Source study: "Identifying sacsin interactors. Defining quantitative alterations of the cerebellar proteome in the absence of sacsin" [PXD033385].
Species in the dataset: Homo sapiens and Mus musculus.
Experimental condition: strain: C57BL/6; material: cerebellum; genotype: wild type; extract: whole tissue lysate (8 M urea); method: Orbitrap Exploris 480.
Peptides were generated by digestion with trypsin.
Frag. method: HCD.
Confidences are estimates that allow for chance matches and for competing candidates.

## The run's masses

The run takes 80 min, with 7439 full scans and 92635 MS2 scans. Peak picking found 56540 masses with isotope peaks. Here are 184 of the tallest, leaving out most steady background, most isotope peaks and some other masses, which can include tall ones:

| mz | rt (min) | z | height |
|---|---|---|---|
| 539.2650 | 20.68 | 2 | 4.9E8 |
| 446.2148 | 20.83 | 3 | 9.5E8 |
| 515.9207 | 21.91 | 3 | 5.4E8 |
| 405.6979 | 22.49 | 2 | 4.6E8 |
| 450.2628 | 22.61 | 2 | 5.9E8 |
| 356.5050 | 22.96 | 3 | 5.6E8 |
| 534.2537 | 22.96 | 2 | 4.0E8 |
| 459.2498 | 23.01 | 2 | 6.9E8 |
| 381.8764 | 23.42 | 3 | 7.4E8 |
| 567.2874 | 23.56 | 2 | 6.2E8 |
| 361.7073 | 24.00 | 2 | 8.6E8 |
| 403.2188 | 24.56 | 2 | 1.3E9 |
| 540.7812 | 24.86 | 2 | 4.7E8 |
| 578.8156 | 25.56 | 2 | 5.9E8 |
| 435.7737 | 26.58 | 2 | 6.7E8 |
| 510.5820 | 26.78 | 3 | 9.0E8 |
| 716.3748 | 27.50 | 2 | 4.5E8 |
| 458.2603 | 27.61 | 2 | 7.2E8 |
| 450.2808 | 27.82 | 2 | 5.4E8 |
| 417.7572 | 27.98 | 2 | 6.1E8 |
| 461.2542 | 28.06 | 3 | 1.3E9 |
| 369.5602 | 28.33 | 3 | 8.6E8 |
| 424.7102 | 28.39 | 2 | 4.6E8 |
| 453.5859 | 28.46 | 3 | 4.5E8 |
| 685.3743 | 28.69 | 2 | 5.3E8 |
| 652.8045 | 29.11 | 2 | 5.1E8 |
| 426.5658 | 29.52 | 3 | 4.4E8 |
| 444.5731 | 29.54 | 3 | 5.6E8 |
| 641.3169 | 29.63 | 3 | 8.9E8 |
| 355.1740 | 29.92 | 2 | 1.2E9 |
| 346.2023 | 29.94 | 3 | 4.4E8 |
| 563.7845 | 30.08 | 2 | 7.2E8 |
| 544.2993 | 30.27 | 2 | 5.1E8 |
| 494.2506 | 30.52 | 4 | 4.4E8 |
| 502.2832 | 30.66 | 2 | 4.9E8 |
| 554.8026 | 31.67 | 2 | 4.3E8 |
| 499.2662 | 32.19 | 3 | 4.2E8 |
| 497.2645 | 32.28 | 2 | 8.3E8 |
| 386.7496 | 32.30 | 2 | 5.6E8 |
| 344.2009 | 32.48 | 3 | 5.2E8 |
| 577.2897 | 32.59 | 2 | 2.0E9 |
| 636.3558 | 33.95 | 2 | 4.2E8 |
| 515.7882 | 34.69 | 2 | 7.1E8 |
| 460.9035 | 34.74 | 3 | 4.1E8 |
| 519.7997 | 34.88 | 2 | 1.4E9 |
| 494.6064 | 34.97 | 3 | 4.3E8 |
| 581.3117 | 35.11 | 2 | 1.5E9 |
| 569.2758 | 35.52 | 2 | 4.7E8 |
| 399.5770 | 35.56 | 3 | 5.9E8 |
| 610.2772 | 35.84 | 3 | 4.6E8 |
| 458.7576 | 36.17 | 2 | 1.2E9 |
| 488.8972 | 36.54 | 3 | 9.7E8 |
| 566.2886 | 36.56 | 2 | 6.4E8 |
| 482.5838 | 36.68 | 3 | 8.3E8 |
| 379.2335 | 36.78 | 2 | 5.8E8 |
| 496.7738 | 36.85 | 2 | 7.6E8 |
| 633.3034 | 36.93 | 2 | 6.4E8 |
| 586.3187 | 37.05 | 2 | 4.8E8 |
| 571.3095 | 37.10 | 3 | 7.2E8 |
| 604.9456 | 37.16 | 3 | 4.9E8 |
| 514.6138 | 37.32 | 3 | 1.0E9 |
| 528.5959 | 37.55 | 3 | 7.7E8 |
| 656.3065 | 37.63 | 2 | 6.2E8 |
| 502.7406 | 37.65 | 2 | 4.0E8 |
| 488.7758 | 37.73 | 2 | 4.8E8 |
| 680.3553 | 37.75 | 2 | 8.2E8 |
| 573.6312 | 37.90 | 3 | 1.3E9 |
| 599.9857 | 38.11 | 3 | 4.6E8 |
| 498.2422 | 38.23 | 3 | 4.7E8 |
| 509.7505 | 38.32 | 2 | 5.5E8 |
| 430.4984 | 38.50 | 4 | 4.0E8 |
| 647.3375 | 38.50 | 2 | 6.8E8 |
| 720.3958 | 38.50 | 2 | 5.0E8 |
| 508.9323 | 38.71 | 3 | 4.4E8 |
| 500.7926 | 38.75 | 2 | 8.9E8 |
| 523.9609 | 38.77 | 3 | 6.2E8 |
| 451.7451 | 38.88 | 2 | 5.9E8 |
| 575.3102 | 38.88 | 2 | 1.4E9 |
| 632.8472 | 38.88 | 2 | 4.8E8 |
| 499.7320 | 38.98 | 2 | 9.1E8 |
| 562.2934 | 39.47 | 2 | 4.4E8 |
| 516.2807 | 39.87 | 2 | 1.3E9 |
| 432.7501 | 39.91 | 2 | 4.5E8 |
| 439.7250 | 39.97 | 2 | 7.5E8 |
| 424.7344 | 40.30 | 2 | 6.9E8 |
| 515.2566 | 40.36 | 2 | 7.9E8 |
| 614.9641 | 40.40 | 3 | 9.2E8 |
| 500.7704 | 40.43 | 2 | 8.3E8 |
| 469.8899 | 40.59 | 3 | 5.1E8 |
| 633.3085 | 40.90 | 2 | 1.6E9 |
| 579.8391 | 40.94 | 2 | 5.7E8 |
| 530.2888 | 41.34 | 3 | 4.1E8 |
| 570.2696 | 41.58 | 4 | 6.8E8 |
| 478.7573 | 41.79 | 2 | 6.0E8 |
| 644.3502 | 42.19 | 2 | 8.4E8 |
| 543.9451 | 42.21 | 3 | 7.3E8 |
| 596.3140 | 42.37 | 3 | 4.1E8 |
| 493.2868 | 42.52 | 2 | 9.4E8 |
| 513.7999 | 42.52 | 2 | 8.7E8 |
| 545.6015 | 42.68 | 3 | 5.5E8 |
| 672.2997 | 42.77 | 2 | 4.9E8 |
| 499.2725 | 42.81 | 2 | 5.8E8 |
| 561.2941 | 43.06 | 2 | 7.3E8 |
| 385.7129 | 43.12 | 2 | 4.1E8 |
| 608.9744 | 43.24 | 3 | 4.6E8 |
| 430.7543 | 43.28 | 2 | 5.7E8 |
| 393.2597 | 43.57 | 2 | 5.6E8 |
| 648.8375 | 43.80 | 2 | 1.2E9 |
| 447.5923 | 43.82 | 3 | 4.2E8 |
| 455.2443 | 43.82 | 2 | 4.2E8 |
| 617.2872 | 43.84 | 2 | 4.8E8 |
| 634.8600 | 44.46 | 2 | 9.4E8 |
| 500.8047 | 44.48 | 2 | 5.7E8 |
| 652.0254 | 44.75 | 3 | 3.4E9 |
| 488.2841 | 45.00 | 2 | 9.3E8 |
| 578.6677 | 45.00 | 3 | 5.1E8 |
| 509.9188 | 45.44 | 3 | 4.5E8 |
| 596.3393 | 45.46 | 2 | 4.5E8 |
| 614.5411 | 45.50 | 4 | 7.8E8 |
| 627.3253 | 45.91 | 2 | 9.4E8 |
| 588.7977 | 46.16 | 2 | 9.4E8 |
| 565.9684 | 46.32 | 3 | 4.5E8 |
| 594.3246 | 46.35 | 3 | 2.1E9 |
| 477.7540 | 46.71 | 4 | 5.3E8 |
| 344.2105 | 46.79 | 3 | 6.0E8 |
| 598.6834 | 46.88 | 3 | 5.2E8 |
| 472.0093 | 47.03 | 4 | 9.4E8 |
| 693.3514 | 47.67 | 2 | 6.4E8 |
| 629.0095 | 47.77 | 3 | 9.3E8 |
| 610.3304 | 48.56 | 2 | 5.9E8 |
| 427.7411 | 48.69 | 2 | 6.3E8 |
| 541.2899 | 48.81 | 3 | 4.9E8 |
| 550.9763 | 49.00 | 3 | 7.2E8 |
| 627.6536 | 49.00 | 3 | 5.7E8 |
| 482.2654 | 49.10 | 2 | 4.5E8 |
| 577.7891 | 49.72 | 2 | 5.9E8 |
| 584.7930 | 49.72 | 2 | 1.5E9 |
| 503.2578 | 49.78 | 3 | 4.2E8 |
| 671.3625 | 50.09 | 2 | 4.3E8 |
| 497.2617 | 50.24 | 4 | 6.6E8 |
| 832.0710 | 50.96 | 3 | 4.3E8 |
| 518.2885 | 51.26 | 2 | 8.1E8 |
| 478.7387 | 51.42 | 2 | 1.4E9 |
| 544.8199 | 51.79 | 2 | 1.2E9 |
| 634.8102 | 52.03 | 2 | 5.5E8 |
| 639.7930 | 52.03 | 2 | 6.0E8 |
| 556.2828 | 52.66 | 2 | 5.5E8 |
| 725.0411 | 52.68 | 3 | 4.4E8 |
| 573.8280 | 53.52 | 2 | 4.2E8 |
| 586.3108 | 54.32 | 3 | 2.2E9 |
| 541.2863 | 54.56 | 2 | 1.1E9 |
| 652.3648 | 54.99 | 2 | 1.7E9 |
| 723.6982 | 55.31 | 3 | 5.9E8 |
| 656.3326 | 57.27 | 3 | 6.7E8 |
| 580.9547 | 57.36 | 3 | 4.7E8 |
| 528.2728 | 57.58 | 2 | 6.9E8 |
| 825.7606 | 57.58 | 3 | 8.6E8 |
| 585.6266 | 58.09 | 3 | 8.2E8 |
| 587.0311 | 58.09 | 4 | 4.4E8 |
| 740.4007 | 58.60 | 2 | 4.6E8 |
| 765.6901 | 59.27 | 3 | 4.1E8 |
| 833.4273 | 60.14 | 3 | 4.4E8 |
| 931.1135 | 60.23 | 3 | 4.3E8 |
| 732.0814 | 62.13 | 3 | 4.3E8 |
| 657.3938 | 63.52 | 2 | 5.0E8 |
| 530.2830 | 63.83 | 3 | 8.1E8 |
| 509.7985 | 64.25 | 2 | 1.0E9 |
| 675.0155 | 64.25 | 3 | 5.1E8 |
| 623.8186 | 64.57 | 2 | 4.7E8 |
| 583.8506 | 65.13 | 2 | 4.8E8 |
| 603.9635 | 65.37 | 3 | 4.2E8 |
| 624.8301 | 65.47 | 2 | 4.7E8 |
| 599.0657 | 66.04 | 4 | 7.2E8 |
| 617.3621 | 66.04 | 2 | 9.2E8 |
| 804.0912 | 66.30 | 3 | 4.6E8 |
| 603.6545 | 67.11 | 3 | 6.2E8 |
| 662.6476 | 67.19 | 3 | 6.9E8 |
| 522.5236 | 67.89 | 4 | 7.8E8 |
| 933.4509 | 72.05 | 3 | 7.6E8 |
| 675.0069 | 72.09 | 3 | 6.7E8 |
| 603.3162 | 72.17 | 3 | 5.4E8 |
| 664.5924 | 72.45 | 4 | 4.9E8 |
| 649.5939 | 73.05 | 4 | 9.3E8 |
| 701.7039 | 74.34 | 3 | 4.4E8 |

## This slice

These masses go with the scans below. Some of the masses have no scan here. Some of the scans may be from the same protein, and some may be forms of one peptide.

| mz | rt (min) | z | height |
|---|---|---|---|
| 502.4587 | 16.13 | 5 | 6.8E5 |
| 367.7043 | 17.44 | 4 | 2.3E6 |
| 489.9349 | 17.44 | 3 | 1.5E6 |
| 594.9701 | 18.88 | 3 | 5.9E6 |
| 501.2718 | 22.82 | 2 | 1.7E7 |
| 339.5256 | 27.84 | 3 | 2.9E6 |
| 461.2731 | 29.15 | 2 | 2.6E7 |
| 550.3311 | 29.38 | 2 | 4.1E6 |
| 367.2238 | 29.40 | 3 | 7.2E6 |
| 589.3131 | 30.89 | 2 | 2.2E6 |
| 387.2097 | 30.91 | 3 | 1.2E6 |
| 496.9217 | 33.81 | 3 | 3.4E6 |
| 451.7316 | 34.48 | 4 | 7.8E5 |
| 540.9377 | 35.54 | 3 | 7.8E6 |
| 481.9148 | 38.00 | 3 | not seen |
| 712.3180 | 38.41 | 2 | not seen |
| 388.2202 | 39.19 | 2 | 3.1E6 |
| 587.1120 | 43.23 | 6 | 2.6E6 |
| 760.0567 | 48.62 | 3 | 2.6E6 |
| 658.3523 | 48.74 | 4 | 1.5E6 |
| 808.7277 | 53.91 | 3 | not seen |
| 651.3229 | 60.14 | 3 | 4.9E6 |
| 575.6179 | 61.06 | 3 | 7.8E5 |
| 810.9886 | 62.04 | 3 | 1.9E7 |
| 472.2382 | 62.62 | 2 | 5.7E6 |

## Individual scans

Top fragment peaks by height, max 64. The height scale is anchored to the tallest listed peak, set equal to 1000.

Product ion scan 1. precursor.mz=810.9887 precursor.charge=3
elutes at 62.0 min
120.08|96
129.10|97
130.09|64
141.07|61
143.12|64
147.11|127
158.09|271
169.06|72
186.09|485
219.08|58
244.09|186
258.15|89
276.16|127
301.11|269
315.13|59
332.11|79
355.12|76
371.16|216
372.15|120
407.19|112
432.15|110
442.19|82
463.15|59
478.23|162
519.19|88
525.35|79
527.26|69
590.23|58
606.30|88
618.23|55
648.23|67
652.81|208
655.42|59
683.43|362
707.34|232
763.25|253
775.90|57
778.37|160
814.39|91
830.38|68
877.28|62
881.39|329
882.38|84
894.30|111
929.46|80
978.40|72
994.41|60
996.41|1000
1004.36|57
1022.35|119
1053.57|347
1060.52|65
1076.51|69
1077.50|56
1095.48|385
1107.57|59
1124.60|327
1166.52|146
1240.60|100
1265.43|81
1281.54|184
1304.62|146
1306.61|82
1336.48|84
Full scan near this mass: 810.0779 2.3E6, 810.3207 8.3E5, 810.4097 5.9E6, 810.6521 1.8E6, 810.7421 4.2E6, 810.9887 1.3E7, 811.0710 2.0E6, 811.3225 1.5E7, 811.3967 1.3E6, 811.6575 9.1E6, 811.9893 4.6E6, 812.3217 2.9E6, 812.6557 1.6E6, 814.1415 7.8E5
Candidate peptides: {"NADMSEDMQQDAVDCATQAMEK": "firm, 99%"}
Annotation: 129.10: y1-H2O, 130.09: y1-NH3, 147.11: y1, 158.09: a2, 169.06: b2-NH3, 186.09: b2, 219.08: int. MS, 244.09: int. QD, 258.15: y2-H2O, 276.16: y2, 301.11: b3, 315.13: int. QDA, 332.11: int. SED, 372.15: int. QQD, 407.19: y3, 432.15: b4, 463.15: int. DMSE, 478.23: y4, 519.19: b5, 606.30: y5, 648.23: b6, 707.34: y6, 763.25: b7, 778.37: y7, 877.28: b8-NH3, 881.39: y8, 894.30: b8, 978.40: y9-H2O, 996.41: y9, 1022.35: b9, 1095.48: y10, 1166.52: y11, 1265.43: b11, 1281.54: y12, 1336.48: b12

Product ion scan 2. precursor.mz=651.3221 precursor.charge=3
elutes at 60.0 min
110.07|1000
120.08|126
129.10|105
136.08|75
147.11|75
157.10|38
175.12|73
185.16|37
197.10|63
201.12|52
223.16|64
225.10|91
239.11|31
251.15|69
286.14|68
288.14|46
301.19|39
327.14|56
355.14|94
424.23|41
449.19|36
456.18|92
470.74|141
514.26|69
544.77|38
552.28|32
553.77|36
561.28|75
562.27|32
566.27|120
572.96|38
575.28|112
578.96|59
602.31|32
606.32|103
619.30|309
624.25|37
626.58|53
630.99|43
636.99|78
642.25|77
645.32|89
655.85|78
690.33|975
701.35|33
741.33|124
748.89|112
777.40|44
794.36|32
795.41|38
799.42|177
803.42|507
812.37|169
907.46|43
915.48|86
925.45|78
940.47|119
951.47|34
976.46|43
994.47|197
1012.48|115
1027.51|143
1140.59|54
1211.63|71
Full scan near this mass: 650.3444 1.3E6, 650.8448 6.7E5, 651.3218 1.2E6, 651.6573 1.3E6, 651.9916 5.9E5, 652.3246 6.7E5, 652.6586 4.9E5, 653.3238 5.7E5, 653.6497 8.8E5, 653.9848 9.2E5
Candidate peptides: no confident match

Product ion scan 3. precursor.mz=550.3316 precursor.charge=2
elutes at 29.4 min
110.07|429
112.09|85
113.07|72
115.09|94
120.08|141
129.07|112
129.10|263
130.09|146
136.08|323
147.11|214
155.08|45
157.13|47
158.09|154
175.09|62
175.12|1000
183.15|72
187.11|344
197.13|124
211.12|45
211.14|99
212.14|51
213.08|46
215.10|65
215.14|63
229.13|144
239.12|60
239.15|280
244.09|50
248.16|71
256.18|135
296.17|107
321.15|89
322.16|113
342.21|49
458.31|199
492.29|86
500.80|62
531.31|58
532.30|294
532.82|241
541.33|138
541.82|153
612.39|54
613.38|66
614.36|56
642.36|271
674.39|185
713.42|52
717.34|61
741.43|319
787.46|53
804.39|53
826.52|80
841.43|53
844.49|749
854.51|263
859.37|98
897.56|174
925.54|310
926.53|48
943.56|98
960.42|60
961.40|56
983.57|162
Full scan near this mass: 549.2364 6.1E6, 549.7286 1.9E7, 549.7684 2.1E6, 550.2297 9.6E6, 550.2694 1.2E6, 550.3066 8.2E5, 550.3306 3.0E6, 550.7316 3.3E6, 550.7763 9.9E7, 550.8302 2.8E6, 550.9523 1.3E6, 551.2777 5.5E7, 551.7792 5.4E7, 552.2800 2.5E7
Candidate peptides: {"VRGISEVLAR": "firm, 99%"}
Annotation: 112.09: imm R-NH3, 158.09: y1-NH3, 175.12: y1, 229.13: y2-NH3, 239.15: b2-NH3, 248.16: b5-H2O^2+, 256.18: b2, 296.17: b3-NH3, 342.21: y3-NH3, 458.31: y4, 492.29: y9-NH3^2+, 500.80: y9^2+, 541.33: p-H2O^2+, 541.82: p-NH3^2+, 614.36: a6, 642.36: b6, 674.39: y6, 741.43: b7, 787.46: y7, 844.49: y8, 854.51: b8, 897.56: a9, 925.54: b9, 983.57: y9-NH3

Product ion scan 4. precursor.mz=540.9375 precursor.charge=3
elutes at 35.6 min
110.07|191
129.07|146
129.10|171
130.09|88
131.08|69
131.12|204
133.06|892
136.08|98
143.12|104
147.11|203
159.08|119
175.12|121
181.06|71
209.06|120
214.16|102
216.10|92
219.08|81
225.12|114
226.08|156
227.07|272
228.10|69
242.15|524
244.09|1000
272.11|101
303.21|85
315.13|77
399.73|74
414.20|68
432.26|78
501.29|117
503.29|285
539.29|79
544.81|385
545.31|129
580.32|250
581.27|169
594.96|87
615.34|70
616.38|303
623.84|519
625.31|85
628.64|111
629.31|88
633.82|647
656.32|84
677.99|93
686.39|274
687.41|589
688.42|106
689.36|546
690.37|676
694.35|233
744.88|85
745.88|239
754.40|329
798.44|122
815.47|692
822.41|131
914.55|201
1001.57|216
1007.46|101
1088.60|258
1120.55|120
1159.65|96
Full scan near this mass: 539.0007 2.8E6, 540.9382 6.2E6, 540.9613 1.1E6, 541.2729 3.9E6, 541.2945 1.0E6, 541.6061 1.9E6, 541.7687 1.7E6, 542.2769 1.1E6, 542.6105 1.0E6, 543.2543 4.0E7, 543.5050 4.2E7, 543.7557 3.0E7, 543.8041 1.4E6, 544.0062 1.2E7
Candidate peptides: {"DQMSASSVQALAERK": "firm, 99%"}
Annotation: 129.10: y1-H2O, 130.09: y1-NH3, 131.08: int. SA-CO, 147.11: y1, 159.08: int. SA, 216.10: a2, 219.08: int. MS, 226.08: b2-H2O, 227.07: b2-NH3, 244.09: b2, 303.21: y2, 399.73: y7-NH3^2+, 432.26: y3, 501.29: y9^2+, 503.29: y4, 544.81: y10^2+, 580.32: y11^2+, 615.34: y12-NH3^2+, 616.38: y5, 623.84: y12^2+, 687.41: y6, 689.36: y13^2+, 744.88: y14-NH3^2+, 798.44: y7-NH3, 815.47: y7, 914.55: y8, 1001.57: y9, 1088.60: y10, 1159.65: y11

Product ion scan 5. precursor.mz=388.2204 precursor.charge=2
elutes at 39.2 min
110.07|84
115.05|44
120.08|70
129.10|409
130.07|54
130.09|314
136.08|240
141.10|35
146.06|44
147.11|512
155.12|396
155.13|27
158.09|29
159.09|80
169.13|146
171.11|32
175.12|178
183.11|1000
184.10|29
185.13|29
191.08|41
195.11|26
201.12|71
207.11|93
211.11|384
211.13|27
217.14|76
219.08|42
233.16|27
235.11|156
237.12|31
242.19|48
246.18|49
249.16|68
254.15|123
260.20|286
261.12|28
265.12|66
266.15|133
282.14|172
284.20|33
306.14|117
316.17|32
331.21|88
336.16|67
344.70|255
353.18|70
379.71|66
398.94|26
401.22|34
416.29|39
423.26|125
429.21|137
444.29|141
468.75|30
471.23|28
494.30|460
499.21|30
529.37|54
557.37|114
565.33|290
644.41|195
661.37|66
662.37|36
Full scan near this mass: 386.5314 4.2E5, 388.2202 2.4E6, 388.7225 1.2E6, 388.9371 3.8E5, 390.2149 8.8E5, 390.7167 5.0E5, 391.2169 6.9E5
Candidate peptides: {"D[-18.0106]IAAYIK": "good, 90%"}
Annotation: 129.10: y1-H2O, 130.09: y1-NH3, 136.08: imm Y, 147.11: y1, 183.11: a2, 185.13: int. IA, 207.11: int. AY-CO, 211.11: b2, 235.11: int. AY, 242.19: y2-H2O, 254.15: a3, 260.20: y2, 282.14: b3, 306.14: int. AAY, 353.18: b4, 379.71: p-NH3^2+, 423.26: y3, 494.30: y4, 565.33: y5

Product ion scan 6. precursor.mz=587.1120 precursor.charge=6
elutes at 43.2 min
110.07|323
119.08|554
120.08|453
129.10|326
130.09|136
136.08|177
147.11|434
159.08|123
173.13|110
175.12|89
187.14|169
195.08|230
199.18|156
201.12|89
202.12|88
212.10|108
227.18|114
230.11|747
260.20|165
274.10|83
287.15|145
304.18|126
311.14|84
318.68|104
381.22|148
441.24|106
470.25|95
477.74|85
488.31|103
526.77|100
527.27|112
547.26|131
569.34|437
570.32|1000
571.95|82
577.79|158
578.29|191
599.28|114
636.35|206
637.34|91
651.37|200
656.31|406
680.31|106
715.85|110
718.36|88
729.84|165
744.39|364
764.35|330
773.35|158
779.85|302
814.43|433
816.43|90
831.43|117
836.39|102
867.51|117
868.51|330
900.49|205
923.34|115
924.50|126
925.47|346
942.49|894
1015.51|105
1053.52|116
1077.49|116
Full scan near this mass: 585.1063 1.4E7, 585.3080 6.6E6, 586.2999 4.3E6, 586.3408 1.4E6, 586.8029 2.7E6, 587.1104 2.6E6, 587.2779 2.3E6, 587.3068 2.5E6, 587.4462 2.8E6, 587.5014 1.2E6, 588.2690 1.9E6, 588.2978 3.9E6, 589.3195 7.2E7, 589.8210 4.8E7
Candidate peptides: {"FRTPSELHNDNFSLSTIAEGSHPNDDPSAPHK": "good, 90%"}
Annotation: 110.07: imm H, 120.08: imm F, 129.10: y1-H2O, 130.09: y1-NH3, 147.11: y1, 274.10: int. EGS, 287.15: b2-NH3, 304.18: b2, 318.68: y6^2+, 381.22: y3, 599.28: b10^2+, 636.35: y6, 656.31: b11^2+, 729.84: b12^2+, 764.35: b13-H2O^2+, 773.35: b13^2+, 779.85: y15^2+, 831.43: b7, 836.39: y16^2+, 1077.49: y10
Likely interfering peptide: TQQYYDILK, 2+, precursor 586.30. Ions: 230.11: b2, 260.20: y2, 488.31: y4, 651.37: y5, 814.43: y6, 942.49: y7

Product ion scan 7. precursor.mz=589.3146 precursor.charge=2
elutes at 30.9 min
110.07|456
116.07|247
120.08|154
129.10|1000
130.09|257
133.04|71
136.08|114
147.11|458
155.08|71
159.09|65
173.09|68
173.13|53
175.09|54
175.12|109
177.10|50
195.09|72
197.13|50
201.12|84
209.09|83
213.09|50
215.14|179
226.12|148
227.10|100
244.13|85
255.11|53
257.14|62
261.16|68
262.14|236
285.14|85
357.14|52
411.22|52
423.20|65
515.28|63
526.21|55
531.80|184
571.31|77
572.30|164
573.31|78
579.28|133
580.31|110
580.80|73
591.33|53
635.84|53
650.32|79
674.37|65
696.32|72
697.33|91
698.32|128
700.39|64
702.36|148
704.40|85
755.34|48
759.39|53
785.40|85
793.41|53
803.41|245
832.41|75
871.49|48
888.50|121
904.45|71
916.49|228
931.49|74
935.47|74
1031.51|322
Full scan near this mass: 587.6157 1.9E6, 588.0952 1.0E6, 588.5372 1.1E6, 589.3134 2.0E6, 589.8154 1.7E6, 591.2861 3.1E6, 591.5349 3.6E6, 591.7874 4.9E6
Candidate peptides: {"DRIVSMTLDK": "firm, 99%"}
Annotation: 129.10: y1-H2O, 130.09: y1-NH3, 147.11: y1, 244.13: y2-H2O, 255.11: b2-NH3, 262.14: y2, 531.80: y9^2+, 580.31: p-H2O^2+, 580.80: p-NH3^2+, 702.36: b6, 785.40: b7-H2O, 793.41: y7, 803.41: b7, 888.50: a8, 916.49: b8, 1031.51: b9

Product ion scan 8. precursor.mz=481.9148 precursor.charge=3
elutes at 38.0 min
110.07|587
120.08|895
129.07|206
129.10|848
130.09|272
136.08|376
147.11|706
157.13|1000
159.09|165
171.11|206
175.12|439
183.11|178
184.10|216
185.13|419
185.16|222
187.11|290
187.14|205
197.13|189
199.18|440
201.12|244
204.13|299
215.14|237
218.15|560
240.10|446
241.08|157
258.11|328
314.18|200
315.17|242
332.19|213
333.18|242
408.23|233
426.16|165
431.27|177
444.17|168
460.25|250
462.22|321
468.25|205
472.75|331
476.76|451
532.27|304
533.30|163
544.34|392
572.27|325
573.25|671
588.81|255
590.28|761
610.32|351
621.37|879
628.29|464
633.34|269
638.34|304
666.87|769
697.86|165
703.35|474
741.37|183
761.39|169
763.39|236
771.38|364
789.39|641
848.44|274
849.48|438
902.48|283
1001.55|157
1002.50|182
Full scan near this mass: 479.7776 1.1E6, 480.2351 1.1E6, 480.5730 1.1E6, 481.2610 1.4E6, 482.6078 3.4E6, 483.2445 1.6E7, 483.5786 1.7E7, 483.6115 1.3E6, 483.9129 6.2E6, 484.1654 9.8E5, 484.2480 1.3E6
Candidate peptides: {"AIEQADLLQEDAK": "firm, 99%"}
Annotation: 129.10: y1-H2O, 130.09: y1-NH3, 147.11: y1, 157.13: a2, 185.13: b2, 201.12: y2-NH3, 218.15: y2, 314.18: b3, 315.17: y3-H2O, 333.18: y3, 444.17: int. EQAD, 462.22: y4, 572.27: y5-H2O, 573.25: y5-NH3, 590.28: y5, 628.29: b6, 703.35: y6, 741.37: b7, 1002.50: y9

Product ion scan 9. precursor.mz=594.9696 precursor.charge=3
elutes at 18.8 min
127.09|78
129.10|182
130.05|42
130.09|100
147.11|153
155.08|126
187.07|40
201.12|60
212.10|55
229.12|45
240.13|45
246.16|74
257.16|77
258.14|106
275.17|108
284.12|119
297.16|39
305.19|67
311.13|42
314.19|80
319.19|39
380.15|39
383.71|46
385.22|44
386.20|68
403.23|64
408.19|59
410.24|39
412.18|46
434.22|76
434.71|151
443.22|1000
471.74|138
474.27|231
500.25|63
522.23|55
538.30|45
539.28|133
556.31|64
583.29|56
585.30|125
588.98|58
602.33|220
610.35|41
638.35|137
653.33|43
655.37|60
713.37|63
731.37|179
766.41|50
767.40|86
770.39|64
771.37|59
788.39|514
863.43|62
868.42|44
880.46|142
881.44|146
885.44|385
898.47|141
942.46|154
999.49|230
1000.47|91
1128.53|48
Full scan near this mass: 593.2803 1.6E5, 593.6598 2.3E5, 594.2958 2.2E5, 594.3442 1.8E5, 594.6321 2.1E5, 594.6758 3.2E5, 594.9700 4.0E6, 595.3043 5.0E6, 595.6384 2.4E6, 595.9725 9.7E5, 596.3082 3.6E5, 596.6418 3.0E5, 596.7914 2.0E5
Candidate peptides: {"QGKLEVEGGPGEQAQQK": "firm, 99%"}
Annotation: 127.09: int. GP-CO, 129.10: y1-H2O, 130.09: y1-NH3, 147.11: y1, 155.08: int. GP, 187.07: int. EG, 201.12: int. EV-CO, 212.10: int. GGP, 229.12: int. EV, 257.16: y2-H2O, 258.14: y2-NH3, 275.17: y2, 284.12: int. PGE, 297.16: b3-NH3, 319.19: b6-H2O^2+, 383.71: b7-H2O^2+, 385.22: y3-H2O, 386.20: y3-NH3, 403.23: y3, 410.24: b4-NH3, 434.22: y8-H2O^2+, 434.71: y8-NH3^2+, 443.22: y8^2+, 471.74: y9^2+, 474.27: y4, 500.25: y10^2+, 538.30: b5-H2O, 539.28: b5-NH3, 556.31: b5, 585.30: y5-NH3, 602.33: y5, 638.35: b6-NH3, 655.37: b6, 731.37: y6, 766.41: b7-H2O, 767.40: b7-NH3, 771.37: y7-NH3, 788.39: y7, 880.46: b9-H2O, 881.44: b9-NH3, 885.44: y8, 898.47: b9, 942.46: y9, 999.49: y10, 1128.53: y11

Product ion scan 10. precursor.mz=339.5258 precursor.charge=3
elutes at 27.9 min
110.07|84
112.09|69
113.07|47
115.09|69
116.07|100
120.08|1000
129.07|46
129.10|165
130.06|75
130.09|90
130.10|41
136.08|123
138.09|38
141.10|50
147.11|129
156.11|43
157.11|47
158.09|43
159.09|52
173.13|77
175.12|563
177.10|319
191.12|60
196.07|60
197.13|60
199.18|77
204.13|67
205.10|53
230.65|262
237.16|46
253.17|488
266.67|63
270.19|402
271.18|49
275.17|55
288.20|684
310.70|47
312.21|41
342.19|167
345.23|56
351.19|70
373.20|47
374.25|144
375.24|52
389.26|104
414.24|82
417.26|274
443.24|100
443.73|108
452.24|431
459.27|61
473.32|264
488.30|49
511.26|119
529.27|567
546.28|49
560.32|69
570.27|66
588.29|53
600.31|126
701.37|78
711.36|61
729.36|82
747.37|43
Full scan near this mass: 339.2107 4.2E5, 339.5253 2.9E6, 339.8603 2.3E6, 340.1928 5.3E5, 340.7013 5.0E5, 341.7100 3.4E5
Candidate peptides: {"LRFAD[-18.0106]GSIR": "tentative, 45%", "LRFADGS[-18.0106]IR": "tentative, 40%"}
Annotation (top candidate): 112.09: imm R-NH3, 120.08: imm F, 157.11: y1-H2O, 158.09: y1-NH3, 175.12: y1, 253.17: b2-NH3, 270.19: b2, 271.18: y2-NH3, 288.20: y2, 375.24: y3, 389.26: a3, 414.24: y4-H2O, 417.26: b3, 443.24: y8-H2O^2+, 443.73: y8-H2O^2+ isotope, 452.24: y8^2+, 488.30: b4, 511.26: y5-H2O, 529.27: y5, 600.31: y6, 701.37: a7, 711.36: b7-H2O, 729.36: b7, 747.37: y7

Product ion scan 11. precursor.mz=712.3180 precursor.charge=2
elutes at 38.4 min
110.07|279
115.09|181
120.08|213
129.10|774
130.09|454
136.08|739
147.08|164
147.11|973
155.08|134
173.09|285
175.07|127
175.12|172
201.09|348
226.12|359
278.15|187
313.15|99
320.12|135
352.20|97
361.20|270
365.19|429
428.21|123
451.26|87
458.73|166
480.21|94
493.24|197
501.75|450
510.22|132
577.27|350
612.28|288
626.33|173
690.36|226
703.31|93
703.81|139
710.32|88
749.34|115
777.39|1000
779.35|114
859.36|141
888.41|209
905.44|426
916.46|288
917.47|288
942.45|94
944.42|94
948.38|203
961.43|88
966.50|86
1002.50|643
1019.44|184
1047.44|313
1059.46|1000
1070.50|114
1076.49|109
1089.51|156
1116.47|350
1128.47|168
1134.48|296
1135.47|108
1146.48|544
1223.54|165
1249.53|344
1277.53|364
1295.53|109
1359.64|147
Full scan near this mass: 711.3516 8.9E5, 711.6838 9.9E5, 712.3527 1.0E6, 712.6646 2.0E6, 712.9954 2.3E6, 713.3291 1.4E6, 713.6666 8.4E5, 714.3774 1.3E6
Candidate peptides: {"AEFYRNYDSMK": "firm, 99%"}
Annotation: 120.08: imm F, 129.10: y1-H2O, 130.09: y1-NH3, 136.08: imm Y, 147.11: y1, 173.09: a2, 201.09: b2, 278.15: y2, 365.19: y3, 480.21: y4, 612.28: y9^2+, 703.31: p-H2O^2+, 703.81: p-NH3^2+, 944.42: b7, 1059.46: b8, 1076.49: y8, 1128.47: b9-H2O, 1146.48: b9, 1223.54: y9, 1249.53: a10, 1277.53: b10

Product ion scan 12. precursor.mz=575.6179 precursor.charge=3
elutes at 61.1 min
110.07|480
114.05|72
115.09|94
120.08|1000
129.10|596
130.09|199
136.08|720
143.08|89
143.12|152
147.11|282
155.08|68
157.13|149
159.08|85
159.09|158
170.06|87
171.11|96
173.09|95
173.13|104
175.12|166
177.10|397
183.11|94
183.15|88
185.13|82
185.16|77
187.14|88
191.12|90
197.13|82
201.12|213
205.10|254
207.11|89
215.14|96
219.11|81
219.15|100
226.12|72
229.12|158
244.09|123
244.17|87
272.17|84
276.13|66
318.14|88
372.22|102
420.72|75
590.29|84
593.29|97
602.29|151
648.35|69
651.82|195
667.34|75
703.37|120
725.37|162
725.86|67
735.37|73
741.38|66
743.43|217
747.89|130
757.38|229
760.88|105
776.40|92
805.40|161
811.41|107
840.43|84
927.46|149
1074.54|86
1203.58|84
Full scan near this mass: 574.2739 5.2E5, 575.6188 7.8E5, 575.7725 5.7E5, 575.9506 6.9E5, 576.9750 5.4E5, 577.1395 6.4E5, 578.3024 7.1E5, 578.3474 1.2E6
Candidate peptides: {"GFAFVEFSHLQDATR": "firm, 99%"}
Annotation: 110.07: imm H, 120.08: imm F, 175.12: y1, 177.10: a2, 205.10: b2, 276.13: b3, 420.72: y7^2+, 590.29: y5, 593.29: y10-H2O^2+, 602.29: y10^2+, 651.82: y11^2+, 703.37: y6, 725.37: y12^2+, 760.88: y13^2+, 840.43: y7, 927.46: y8, 1074.54: y9, 1203.58: y10

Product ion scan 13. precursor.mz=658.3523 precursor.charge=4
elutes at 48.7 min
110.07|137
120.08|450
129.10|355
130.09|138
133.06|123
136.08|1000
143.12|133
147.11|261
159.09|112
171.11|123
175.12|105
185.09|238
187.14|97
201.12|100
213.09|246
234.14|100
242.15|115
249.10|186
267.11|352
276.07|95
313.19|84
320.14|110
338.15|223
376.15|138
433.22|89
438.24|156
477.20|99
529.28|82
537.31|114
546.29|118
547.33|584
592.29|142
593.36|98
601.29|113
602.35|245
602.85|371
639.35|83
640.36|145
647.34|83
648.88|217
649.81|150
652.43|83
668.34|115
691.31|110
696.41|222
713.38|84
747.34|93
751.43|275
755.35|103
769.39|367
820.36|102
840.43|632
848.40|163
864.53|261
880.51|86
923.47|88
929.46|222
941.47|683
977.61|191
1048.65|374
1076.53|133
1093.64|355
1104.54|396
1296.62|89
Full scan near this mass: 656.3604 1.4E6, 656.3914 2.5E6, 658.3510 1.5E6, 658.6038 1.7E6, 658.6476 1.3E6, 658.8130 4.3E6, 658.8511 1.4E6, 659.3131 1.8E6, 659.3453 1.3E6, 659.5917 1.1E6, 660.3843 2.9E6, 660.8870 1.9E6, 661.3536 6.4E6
Candidate peptides: {"LKDDQTLDFYGIQPGSTVHVLRK": "good, 90%"}
Annotation: 110.07: imm H, 120.08: imm F, 129.10: y1-H2O, 130.09: y1-NH3, 136.08: imm Y, 147.11: y1, 547.33: y10^2+, 602.35: y11-H2O^2+, 602.85: y11-NH3^2+, 652.43: y5, 696.41: y13^2+, 769.39: b13^2+, 929.46: b8, 1076.53: b9, 1093.64: y10, 1296.62: b11
Likely interfering peptide: DPYTATMVGFSK, 2+, precursor 658.81. Ions: 213.09: b2, 234.14: y2, 376.15: b3, 438.24: y4, 477.20: b4, 537.31: y5, 668.34: y6, 840.43: y8, 941.47: y9, 1104.54: y10

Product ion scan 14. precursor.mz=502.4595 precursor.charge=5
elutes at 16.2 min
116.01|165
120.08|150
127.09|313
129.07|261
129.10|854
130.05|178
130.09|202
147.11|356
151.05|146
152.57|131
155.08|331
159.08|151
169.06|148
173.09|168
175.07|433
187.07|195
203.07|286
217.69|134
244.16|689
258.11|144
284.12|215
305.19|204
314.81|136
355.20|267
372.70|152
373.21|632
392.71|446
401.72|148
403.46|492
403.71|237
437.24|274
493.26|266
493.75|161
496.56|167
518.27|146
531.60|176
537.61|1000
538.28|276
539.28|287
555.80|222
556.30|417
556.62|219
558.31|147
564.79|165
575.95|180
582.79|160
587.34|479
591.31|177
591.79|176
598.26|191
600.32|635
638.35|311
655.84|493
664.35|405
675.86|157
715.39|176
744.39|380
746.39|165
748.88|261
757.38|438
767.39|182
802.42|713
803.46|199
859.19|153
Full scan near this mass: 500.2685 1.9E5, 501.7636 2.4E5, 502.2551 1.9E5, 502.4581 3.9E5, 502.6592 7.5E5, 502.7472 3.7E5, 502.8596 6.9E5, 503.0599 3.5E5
Candidate peptides: {"QGKLEVEGGPGEQAQQKGEGKPEK": "good, 90%"}
Annotation: 127.09: int. GP-CO, 129.10: y1-H2O, 130.09: y1-NH3, 147.11: y1, 155.08: int. GP, 169.06: b2-NH3, 187.07: int. EG, 258.11: int. EQ, 284.12: int. PGE, 355.20: y3-H2O, 372.70: y7^2+, 373.21: y3, 392.71: b7^2+, 537.61: y15^3+, 539.28: b5-NH3, 555.80: y10-H2O^2+, 556.30: y10-NH3^2+, 556.62: y16^3+, 558.31: y5, 564.79: y10^2+, 591.31: y11-H2O^2+, 600.32: y11^2+, 638.35: b6-NH3, 655.84: y12-NH3^2+, 664.35: y12^2+, 744.39: y7, 748.88: y14-NH3^2+, 757.38: y14^2+, 767.39: b7-NH3

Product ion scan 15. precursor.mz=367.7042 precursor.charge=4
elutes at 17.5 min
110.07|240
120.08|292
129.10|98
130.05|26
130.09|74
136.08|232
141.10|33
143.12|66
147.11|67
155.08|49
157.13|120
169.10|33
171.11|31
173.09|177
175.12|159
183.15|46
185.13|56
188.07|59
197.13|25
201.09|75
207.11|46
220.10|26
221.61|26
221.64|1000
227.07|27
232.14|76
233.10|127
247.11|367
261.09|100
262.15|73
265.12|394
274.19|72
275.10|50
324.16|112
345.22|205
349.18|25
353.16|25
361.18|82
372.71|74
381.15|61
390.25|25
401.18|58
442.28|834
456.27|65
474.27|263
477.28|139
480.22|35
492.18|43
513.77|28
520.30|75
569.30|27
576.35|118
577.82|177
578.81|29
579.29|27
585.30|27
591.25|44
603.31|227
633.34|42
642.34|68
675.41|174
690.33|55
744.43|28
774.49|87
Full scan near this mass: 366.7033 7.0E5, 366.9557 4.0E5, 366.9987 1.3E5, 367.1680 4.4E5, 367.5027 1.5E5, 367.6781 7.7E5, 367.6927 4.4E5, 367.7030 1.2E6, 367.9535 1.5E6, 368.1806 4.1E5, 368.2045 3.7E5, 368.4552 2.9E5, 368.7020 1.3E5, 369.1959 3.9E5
Candidate peptides: {"LAEDGAHVVVSSRK": "firm, 99%"}
Annotation: 110.07: imm H, 129.10: y1-H2O, 130.09: y1-NH3, 147.11: y1, 157.13: a2, 185.13: b2, 381.15: int. DGAH, 390.25: y3, 456.27: y8^2+, 477.28: y4, 520.30: y10^2+, 569.30: y11-NH3^2+, 576.35: y5, 577.82: y11^2+, 633.34: y12-H2O^2+, 642.34: y12^2+, 675.41: y6, 774.49: y7

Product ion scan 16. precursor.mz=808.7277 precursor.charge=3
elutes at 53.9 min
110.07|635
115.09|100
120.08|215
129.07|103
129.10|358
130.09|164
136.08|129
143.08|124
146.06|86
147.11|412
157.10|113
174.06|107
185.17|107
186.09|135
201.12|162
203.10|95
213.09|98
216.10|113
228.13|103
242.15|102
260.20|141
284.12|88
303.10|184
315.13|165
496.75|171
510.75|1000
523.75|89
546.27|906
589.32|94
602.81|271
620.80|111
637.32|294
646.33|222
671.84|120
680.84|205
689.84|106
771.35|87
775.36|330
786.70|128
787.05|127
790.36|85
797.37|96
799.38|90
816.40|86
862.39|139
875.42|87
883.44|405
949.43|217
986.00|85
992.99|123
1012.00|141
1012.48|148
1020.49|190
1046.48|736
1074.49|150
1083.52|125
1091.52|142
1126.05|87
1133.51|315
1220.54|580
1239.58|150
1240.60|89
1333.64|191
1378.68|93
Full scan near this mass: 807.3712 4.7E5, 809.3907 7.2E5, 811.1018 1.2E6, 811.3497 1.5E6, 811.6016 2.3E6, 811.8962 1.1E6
Candidate peptides: {"[+42.0106]-MEVPRLDHALSSPSSPC[+57.0215]EEIK": "good, 90%"}
Annotation: 110.07: imm H, 129.10: y1-H2O, 130.09: y1-NH3, 146.06: a1, 147.11: y1, 174.06: b1, 201.12: int. LS, 260.20: y2, 303.10: b2, 510.75: b8^2+, 523.75: y9^2+, 546.27: b9^2+, 602.81: b10^2+, 646.33: b11^2+, 680.84: b12-H2O^2+, 689.84: b12^2+, 771.35: y14^2+, 775.36: y6, 816.40: b15-H2O^2+, 862.39: y7, 883.44: b7, 949.43: y8, 1012.00: y18^2+, 1020.49: b8, 1046.48: y9, 1074.49: b9-NH3, 1091.52: b9, 1126.05: y20^2+, 1133.51: y10, 1220.54: y11, 1333.64: y12, 1378.68: b12

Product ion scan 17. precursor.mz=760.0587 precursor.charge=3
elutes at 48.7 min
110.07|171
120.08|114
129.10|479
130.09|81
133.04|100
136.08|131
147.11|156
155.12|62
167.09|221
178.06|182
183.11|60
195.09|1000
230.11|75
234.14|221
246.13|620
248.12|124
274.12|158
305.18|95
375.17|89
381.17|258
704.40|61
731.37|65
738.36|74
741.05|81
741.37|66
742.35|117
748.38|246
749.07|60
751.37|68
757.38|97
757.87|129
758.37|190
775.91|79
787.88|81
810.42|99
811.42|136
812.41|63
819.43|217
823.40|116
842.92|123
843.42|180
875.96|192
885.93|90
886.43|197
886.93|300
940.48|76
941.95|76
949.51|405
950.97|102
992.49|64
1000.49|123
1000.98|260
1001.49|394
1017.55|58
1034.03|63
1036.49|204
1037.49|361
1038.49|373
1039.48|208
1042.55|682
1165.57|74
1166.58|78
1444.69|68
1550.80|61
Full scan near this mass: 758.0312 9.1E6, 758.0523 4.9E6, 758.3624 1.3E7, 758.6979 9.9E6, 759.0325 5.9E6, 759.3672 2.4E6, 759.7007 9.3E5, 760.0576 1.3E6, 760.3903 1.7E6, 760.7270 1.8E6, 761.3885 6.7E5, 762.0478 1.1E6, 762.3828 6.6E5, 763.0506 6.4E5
Candidate peptides: {"GHWFLSPRTEYTVAVQTASK": "firm, 99%"}
Annotation: 110.07: imm H, 120.08: imm F, 129.10: y1-H2O, 130.09: y1-NH3, 136.08: imm Y, 147.11: y1, 167.09: a2, 195.09: b2, 230.11: int. QT, 234.14: y2, 305.18: y3, 381.17: b3, 704.40: y7, 738.36: b12^2+, 741.05: y19^3+, 775.91: y14^2+, 787.88: b13^2+, 810.42: y15-H2O^2+, 819.43: y15^2+, 823.40: b14^2+, 875.96: y16^2+, 949.51: y17^2+, 1034.03: y18-NH3^2+, 1042.55: y18^2+, 1550.80: y14

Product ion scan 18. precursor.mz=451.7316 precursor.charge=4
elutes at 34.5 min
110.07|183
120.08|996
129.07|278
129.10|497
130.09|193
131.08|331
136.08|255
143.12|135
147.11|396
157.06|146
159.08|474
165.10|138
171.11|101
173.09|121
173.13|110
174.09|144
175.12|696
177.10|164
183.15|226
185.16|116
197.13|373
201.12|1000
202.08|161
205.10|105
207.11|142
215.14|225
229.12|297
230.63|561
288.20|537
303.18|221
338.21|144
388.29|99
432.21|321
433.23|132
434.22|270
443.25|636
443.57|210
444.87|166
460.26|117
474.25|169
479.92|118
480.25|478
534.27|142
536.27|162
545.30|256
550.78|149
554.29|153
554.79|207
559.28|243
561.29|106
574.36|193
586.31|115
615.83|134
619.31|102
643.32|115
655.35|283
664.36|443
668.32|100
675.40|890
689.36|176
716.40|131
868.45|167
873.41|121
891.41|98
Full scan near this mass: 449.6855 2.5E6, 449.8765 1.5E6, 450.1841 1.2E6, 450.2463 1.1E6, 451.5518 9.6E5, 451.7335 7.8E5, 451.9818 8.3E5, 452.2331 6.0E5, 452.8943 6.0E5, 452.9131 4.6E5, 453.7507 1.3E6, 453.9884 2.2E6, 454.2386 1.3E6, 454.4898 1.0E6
Candidate peptides: {"NSFQPISALRDDERR": "firm, 99%"}
Annotation: 120.08: imm F, 174.09: a2, 175.12: y1, 202.08: b2, 230.63: y3^2+, 443.25: y11^3+, 460.26: y3, 480.25: y7^2+, 550.78: y9-NH3^2+, 559.28: y9^2+, 615.83: y10^2+, 655.35: y11-H2O^2+, 664.36: y11^2+

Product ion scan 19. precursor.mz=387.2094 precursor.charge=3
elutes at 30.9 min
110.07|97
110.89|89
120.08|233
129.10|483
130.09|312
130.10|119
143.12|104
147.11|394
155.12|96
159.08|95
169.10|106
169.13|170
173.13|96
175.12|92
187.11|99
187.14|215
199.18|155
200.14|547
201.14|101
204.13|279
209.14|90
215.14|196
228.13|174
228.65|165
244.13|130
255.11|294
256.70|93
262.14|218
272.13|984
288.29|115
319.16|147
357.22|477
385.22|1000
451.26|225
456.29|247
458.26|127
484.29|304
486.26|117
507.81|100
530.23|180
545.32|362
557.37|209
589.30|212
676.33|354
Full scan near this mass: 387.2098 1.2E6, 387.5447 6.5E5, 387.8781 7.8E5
Candidate peptides: {"DRIVSMT[-18.0106]LDK": "fair, 80%"}
Annotation: 129.10: y1-H2O, 130.09: y1-NH3, 147.11: y1, 169.10: int. VS-H2O, 187.11: int. VS, 244.13: y2-H2O, 255.11: b2-NH3, 262.14: y2, 272.13: b2, 357.22: a3, 385.22: b3, 456.29: a4, 458.26: y4, 484.29: b4, 589.30: y5, 676.33: y6

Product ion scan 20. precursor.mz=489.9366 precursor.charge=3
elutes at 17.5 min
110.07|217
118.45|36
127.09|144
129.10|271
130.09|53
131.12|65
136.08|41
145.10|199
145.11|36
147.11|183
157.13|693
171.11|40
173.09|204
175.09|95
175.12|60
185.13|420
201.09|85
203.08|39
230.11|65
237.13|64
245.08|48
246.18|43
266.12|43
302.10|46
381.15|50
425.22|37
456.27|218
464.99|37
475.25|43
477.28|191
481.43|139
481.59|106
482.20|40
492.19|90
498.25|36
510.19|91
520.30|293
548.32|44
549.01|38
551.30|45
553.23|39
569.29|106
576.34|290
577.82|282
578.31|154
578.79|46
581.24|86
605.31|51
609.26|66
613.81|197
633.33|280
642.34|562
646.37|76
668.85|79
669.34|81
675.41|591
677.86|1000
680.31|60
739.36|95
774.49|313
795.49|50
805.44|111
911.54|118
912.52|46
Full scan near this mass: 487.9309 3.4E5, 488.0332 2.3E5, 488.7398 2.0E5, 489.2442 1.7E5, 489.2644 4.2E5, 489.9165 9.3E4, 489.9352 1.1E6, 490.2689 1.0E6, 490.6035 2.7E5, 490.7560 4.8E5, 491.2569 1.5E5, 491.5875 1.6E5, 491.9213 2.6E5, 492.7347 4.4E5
The same neutral mass as scan 15, in a different charge state and at about the same time. The peaks in common include scan 15's y4, y5, y6, y7, y8^2+, y10^2+, y11^2+ and y12^2+.
Candidate peptides: {"LAEDGAHVVVSSRK": "firm, 99%"}
Annotation: 110.07: imm H, 129.10: y1-H2O, 130.09: y1-NH3, 147.11: y1, 157.13: a2, 173.09: int. AE-CO, 185.13: b2, 201.09: int. AE, 237.13: int. HV, 245.08: int. ED, 302.10: int. EDG, 456.27: y8^2+, 477.28: y4, 520.30: y10^2+, 576.34: y5, 577.82: y11^2+, 633.33: y12-H2O^2+, 642.34: y12^2+, 668.85: y13-H2O^2+, 669.34: y13-NH3^2+, 675.41: y6, 677.86: y13^2+, 774.49: y7, 911.54: y8

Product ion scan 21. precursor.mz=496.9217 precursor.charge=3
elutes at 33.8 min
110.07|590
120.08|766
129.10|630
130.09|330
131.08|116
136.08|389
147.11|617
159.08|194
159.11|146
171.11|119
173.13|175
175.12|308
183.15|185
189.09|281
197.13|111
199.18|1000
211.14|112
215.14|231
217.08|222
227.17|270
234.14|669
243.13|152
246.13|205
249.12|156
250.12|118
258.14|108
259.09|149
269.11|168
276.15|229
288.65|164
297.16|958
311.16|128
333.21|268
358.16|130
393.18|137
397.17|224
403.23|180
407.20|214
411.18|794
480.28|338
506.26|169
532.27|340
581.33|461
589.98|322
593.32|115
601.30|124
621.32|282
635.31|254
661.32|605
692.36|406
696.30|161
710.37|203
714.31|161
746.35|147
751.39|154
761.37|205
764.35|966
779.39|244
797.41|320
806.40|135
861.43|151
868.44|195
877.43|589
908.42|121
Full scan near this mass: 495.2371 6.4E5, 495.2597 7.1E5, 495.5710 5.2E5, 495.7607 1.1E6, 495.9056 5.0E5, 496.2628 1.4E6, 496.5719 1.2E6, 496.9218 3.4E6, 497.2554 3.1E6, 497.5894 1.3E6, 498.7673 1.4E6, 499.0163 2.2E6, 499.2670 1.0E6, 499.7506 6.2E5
Candidate peptides: {"C[+57.0215]LHPLASETFVSK": "firm, 99%"}
Annotation: 110.07: imm H, 120.08: imm F, 129.10: y1-H2O, 130.09: y1-NH3, 147.11: y1, 234.14: y2, 246.13: a2, 311.16: b5^2+, 333.21: y3, 393.18: b3-H2O, 411.18: b3, 480.28: y4, 581.33: y5, 621.32: b5, 692.36: b6, 710.37: y6, 751.39: a7, 761.37: b7-H2O, 779.39: b7, 797.41: y7, 868.44: y8, 908.42: b8

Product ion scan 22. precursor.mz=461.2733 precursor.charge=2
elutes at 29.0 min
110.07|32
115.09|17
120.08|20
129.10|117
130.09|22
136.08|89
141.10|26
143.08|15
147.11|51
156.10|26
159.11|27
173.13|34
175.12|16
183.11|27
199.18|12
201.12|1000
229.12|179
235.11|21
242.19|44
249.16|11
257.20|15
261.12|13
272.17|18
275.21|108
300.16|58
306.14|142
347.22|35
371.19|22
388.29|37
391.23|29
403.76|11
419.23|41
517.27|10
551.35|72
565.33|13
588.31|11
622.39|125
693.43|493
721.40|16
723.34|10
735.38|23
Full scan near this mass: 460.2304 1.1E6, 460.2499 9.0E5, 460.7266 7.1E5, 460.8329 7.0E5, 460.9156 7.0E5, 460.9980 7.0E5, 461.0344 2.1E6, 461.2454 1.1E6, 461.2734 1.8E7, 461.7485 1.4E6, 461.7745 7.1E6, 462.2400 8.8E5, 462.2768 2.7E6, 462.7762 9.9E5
Candidate peptides: {"DIAAYIKK": "firm, 99%"}
Annotation: 115.09: int. AA-CO, 129.10: y1-H2O, 130.09: y1-NH3, 136.08: imm Y, 143.08: int. AA, 147.11: y1, 201.12: a2, 229.12: b2, 235.11: int. AY, 242.19: int. IK, 257.20: y2-H2O, 275.21: y2, 300.16: b3, 306.14: int. AAY, 347.22: y6^2+, 371.19: b4, 388.29: y3, 403.76: y7^2+, 419.23: int. IAAY, 551.35: y4, 622.39: y5, 693.43: y6

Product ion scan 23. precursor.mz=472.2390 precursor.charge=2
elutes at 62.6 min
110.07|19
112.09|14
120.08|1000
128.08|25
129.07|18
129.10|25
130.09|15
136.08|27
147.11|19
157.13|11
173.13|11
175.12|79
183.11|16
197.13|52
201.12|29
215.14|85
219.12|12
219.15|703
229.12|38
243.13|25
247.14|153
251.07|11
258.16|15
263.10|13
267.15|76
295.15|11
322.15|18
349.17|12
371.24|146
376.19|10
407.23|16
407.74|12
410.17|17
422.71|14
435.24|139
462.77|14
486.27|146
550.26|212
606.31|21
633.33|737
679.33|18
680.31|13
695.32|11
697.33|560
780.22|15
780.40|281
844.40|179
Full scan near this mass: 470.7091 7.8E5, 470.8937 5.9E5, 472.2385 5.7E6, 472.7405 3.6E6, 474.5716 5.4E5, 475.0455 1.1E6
Candidate peptides: {"VFFDLM[+15.9949]R": "firm, 99%"}
Annotation: 112.09: imm R-NH3, 120.08: imm F, 175.12: y1, 201.12: int. DL-CO, 219.15: a2, 229.12: int. DL, 247.14: b2, 258.16: y2-CH4SO, 263.10: int. FD, 267.15: int. FF-CO, 295.15: int. FF, 322.15: y2, 349.17: y5^2+, 371.24: y3-CH4SO, 410.17: int. FFD, 422.71: y6^2+, 435.24: y3, 486.27: y4-CH4SO, 550.26: y4, 633.33: y5-CH4SO, 679.33: y5-H2O, 680.31: y5-NH3, 697.33: y5, 780.40: y6-CH4SO, 844.40: y6

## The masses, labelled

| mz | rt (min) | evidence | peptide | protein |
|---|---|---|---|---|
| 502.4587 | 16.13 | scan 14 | QGKLEVEGGPGEQAQQKGEGKPEK | Tceal5 |
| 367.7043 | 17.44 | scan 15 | LAEDGAHVVVSSRK | Dhrs4 |
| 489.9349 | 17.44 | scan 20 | LAEDGAHVVVSSRK | Dhrs4 |
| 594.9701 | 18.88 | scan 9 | QGKLEVEGGPGEQAQQK | Tceal5 |
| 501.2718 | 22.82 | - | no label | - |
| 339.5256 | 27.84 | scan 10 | LRFAD[-18.0106]GSIR (site uncertain) | Sdha |
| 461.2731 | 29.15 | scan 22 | DIAAYIKK | Dynll2 |
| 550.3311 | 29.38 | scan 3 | VRGISEVLAR | Mfn2 |
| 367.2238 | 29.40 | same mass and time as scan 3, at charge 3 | VRGISEVLAR | Mfn2 |
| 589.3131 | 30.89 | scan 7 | DRIVSMTLDK | Stag1 (or a close relative) |
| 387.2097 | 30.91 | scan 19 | DRIVSMT[-18.0106]LDK (uncertain) | Stag1 (or a close relative), if the peptide is right |
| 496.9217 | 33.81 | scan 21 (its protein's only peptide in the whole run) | C[+57.0215]LHPLASETFVSK | Fhl1 (rests on one peptide) |
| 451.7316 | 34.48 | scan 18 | NSFQPISALRDDERR | Rbm10 |
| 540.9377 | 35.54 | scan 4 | DQMSASSVQALAERK | Stx6 |
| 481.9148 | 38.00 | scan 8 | AIEQADLLQEDAK | Ap1s2 |
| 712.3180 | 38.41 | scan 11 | AEFYRNYDSMK | Cox6c |
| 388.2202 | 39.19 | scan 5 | D[-18.0106]IAAYIK | Dynll2 |
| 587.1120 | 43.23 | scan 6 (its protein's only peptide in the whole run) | FRTPSELHNDNFSLSTIAEGSHPNDDPSAPHK | Cspg5 (or a close relative) (rests on one peptide) |
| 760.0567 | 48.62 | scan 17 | GHWFLSPRTEYTVAVQTASK | Phyhipl |
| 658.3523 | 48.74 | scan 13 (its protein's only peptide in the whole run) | LKDDQTLDFYGIQPGSTVHVLRK | Ubl7 (rests on one peptide) |
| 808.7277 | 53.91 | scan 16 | [+42.0106]-MEVPRLDHALSSPSSPC[+57.0215]EEIK | Phyhipl |
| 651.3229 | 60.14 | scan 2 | no label | - |
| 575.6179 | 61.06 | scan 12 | GFAFVEFSHLQDATR | Rbm10 |
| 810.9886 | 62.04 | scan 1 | NADMSEDMQQDAVDCATQAMEK | Dynll2 |
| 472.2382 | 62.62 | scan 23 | VFFDLM[+15.9949]R | Rala (or a close relative) |

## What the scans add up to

- Scans 1, 5 and 22: 3 peptides of Dynein light chain 2, cytoplasmic (Dynll2, Q9D0M5). These scans cover residues 10-31 and 37-44 of its 89 residues.
- Scans 9 and 14: 2 peptides of Transcription elongation factor A protein-like 5 (Tceal5, Q8CCT4). These scans cover residues 44-67 of its 200 residues.
- Scans 12 and 18: 2 peptides of RNA-binding protein 10 (Rbm10, Q99KG3). These scans cover residues 172-186 and 671-685 of its 930 residues.
- Scans 16 and 17: 2 peptides of Phytanoyl-CoA hydroxylase-interacting protein-like (Phyhipl, Q8BGT8). These scans cover residues 1-21 and 119-138 of its 375 residues.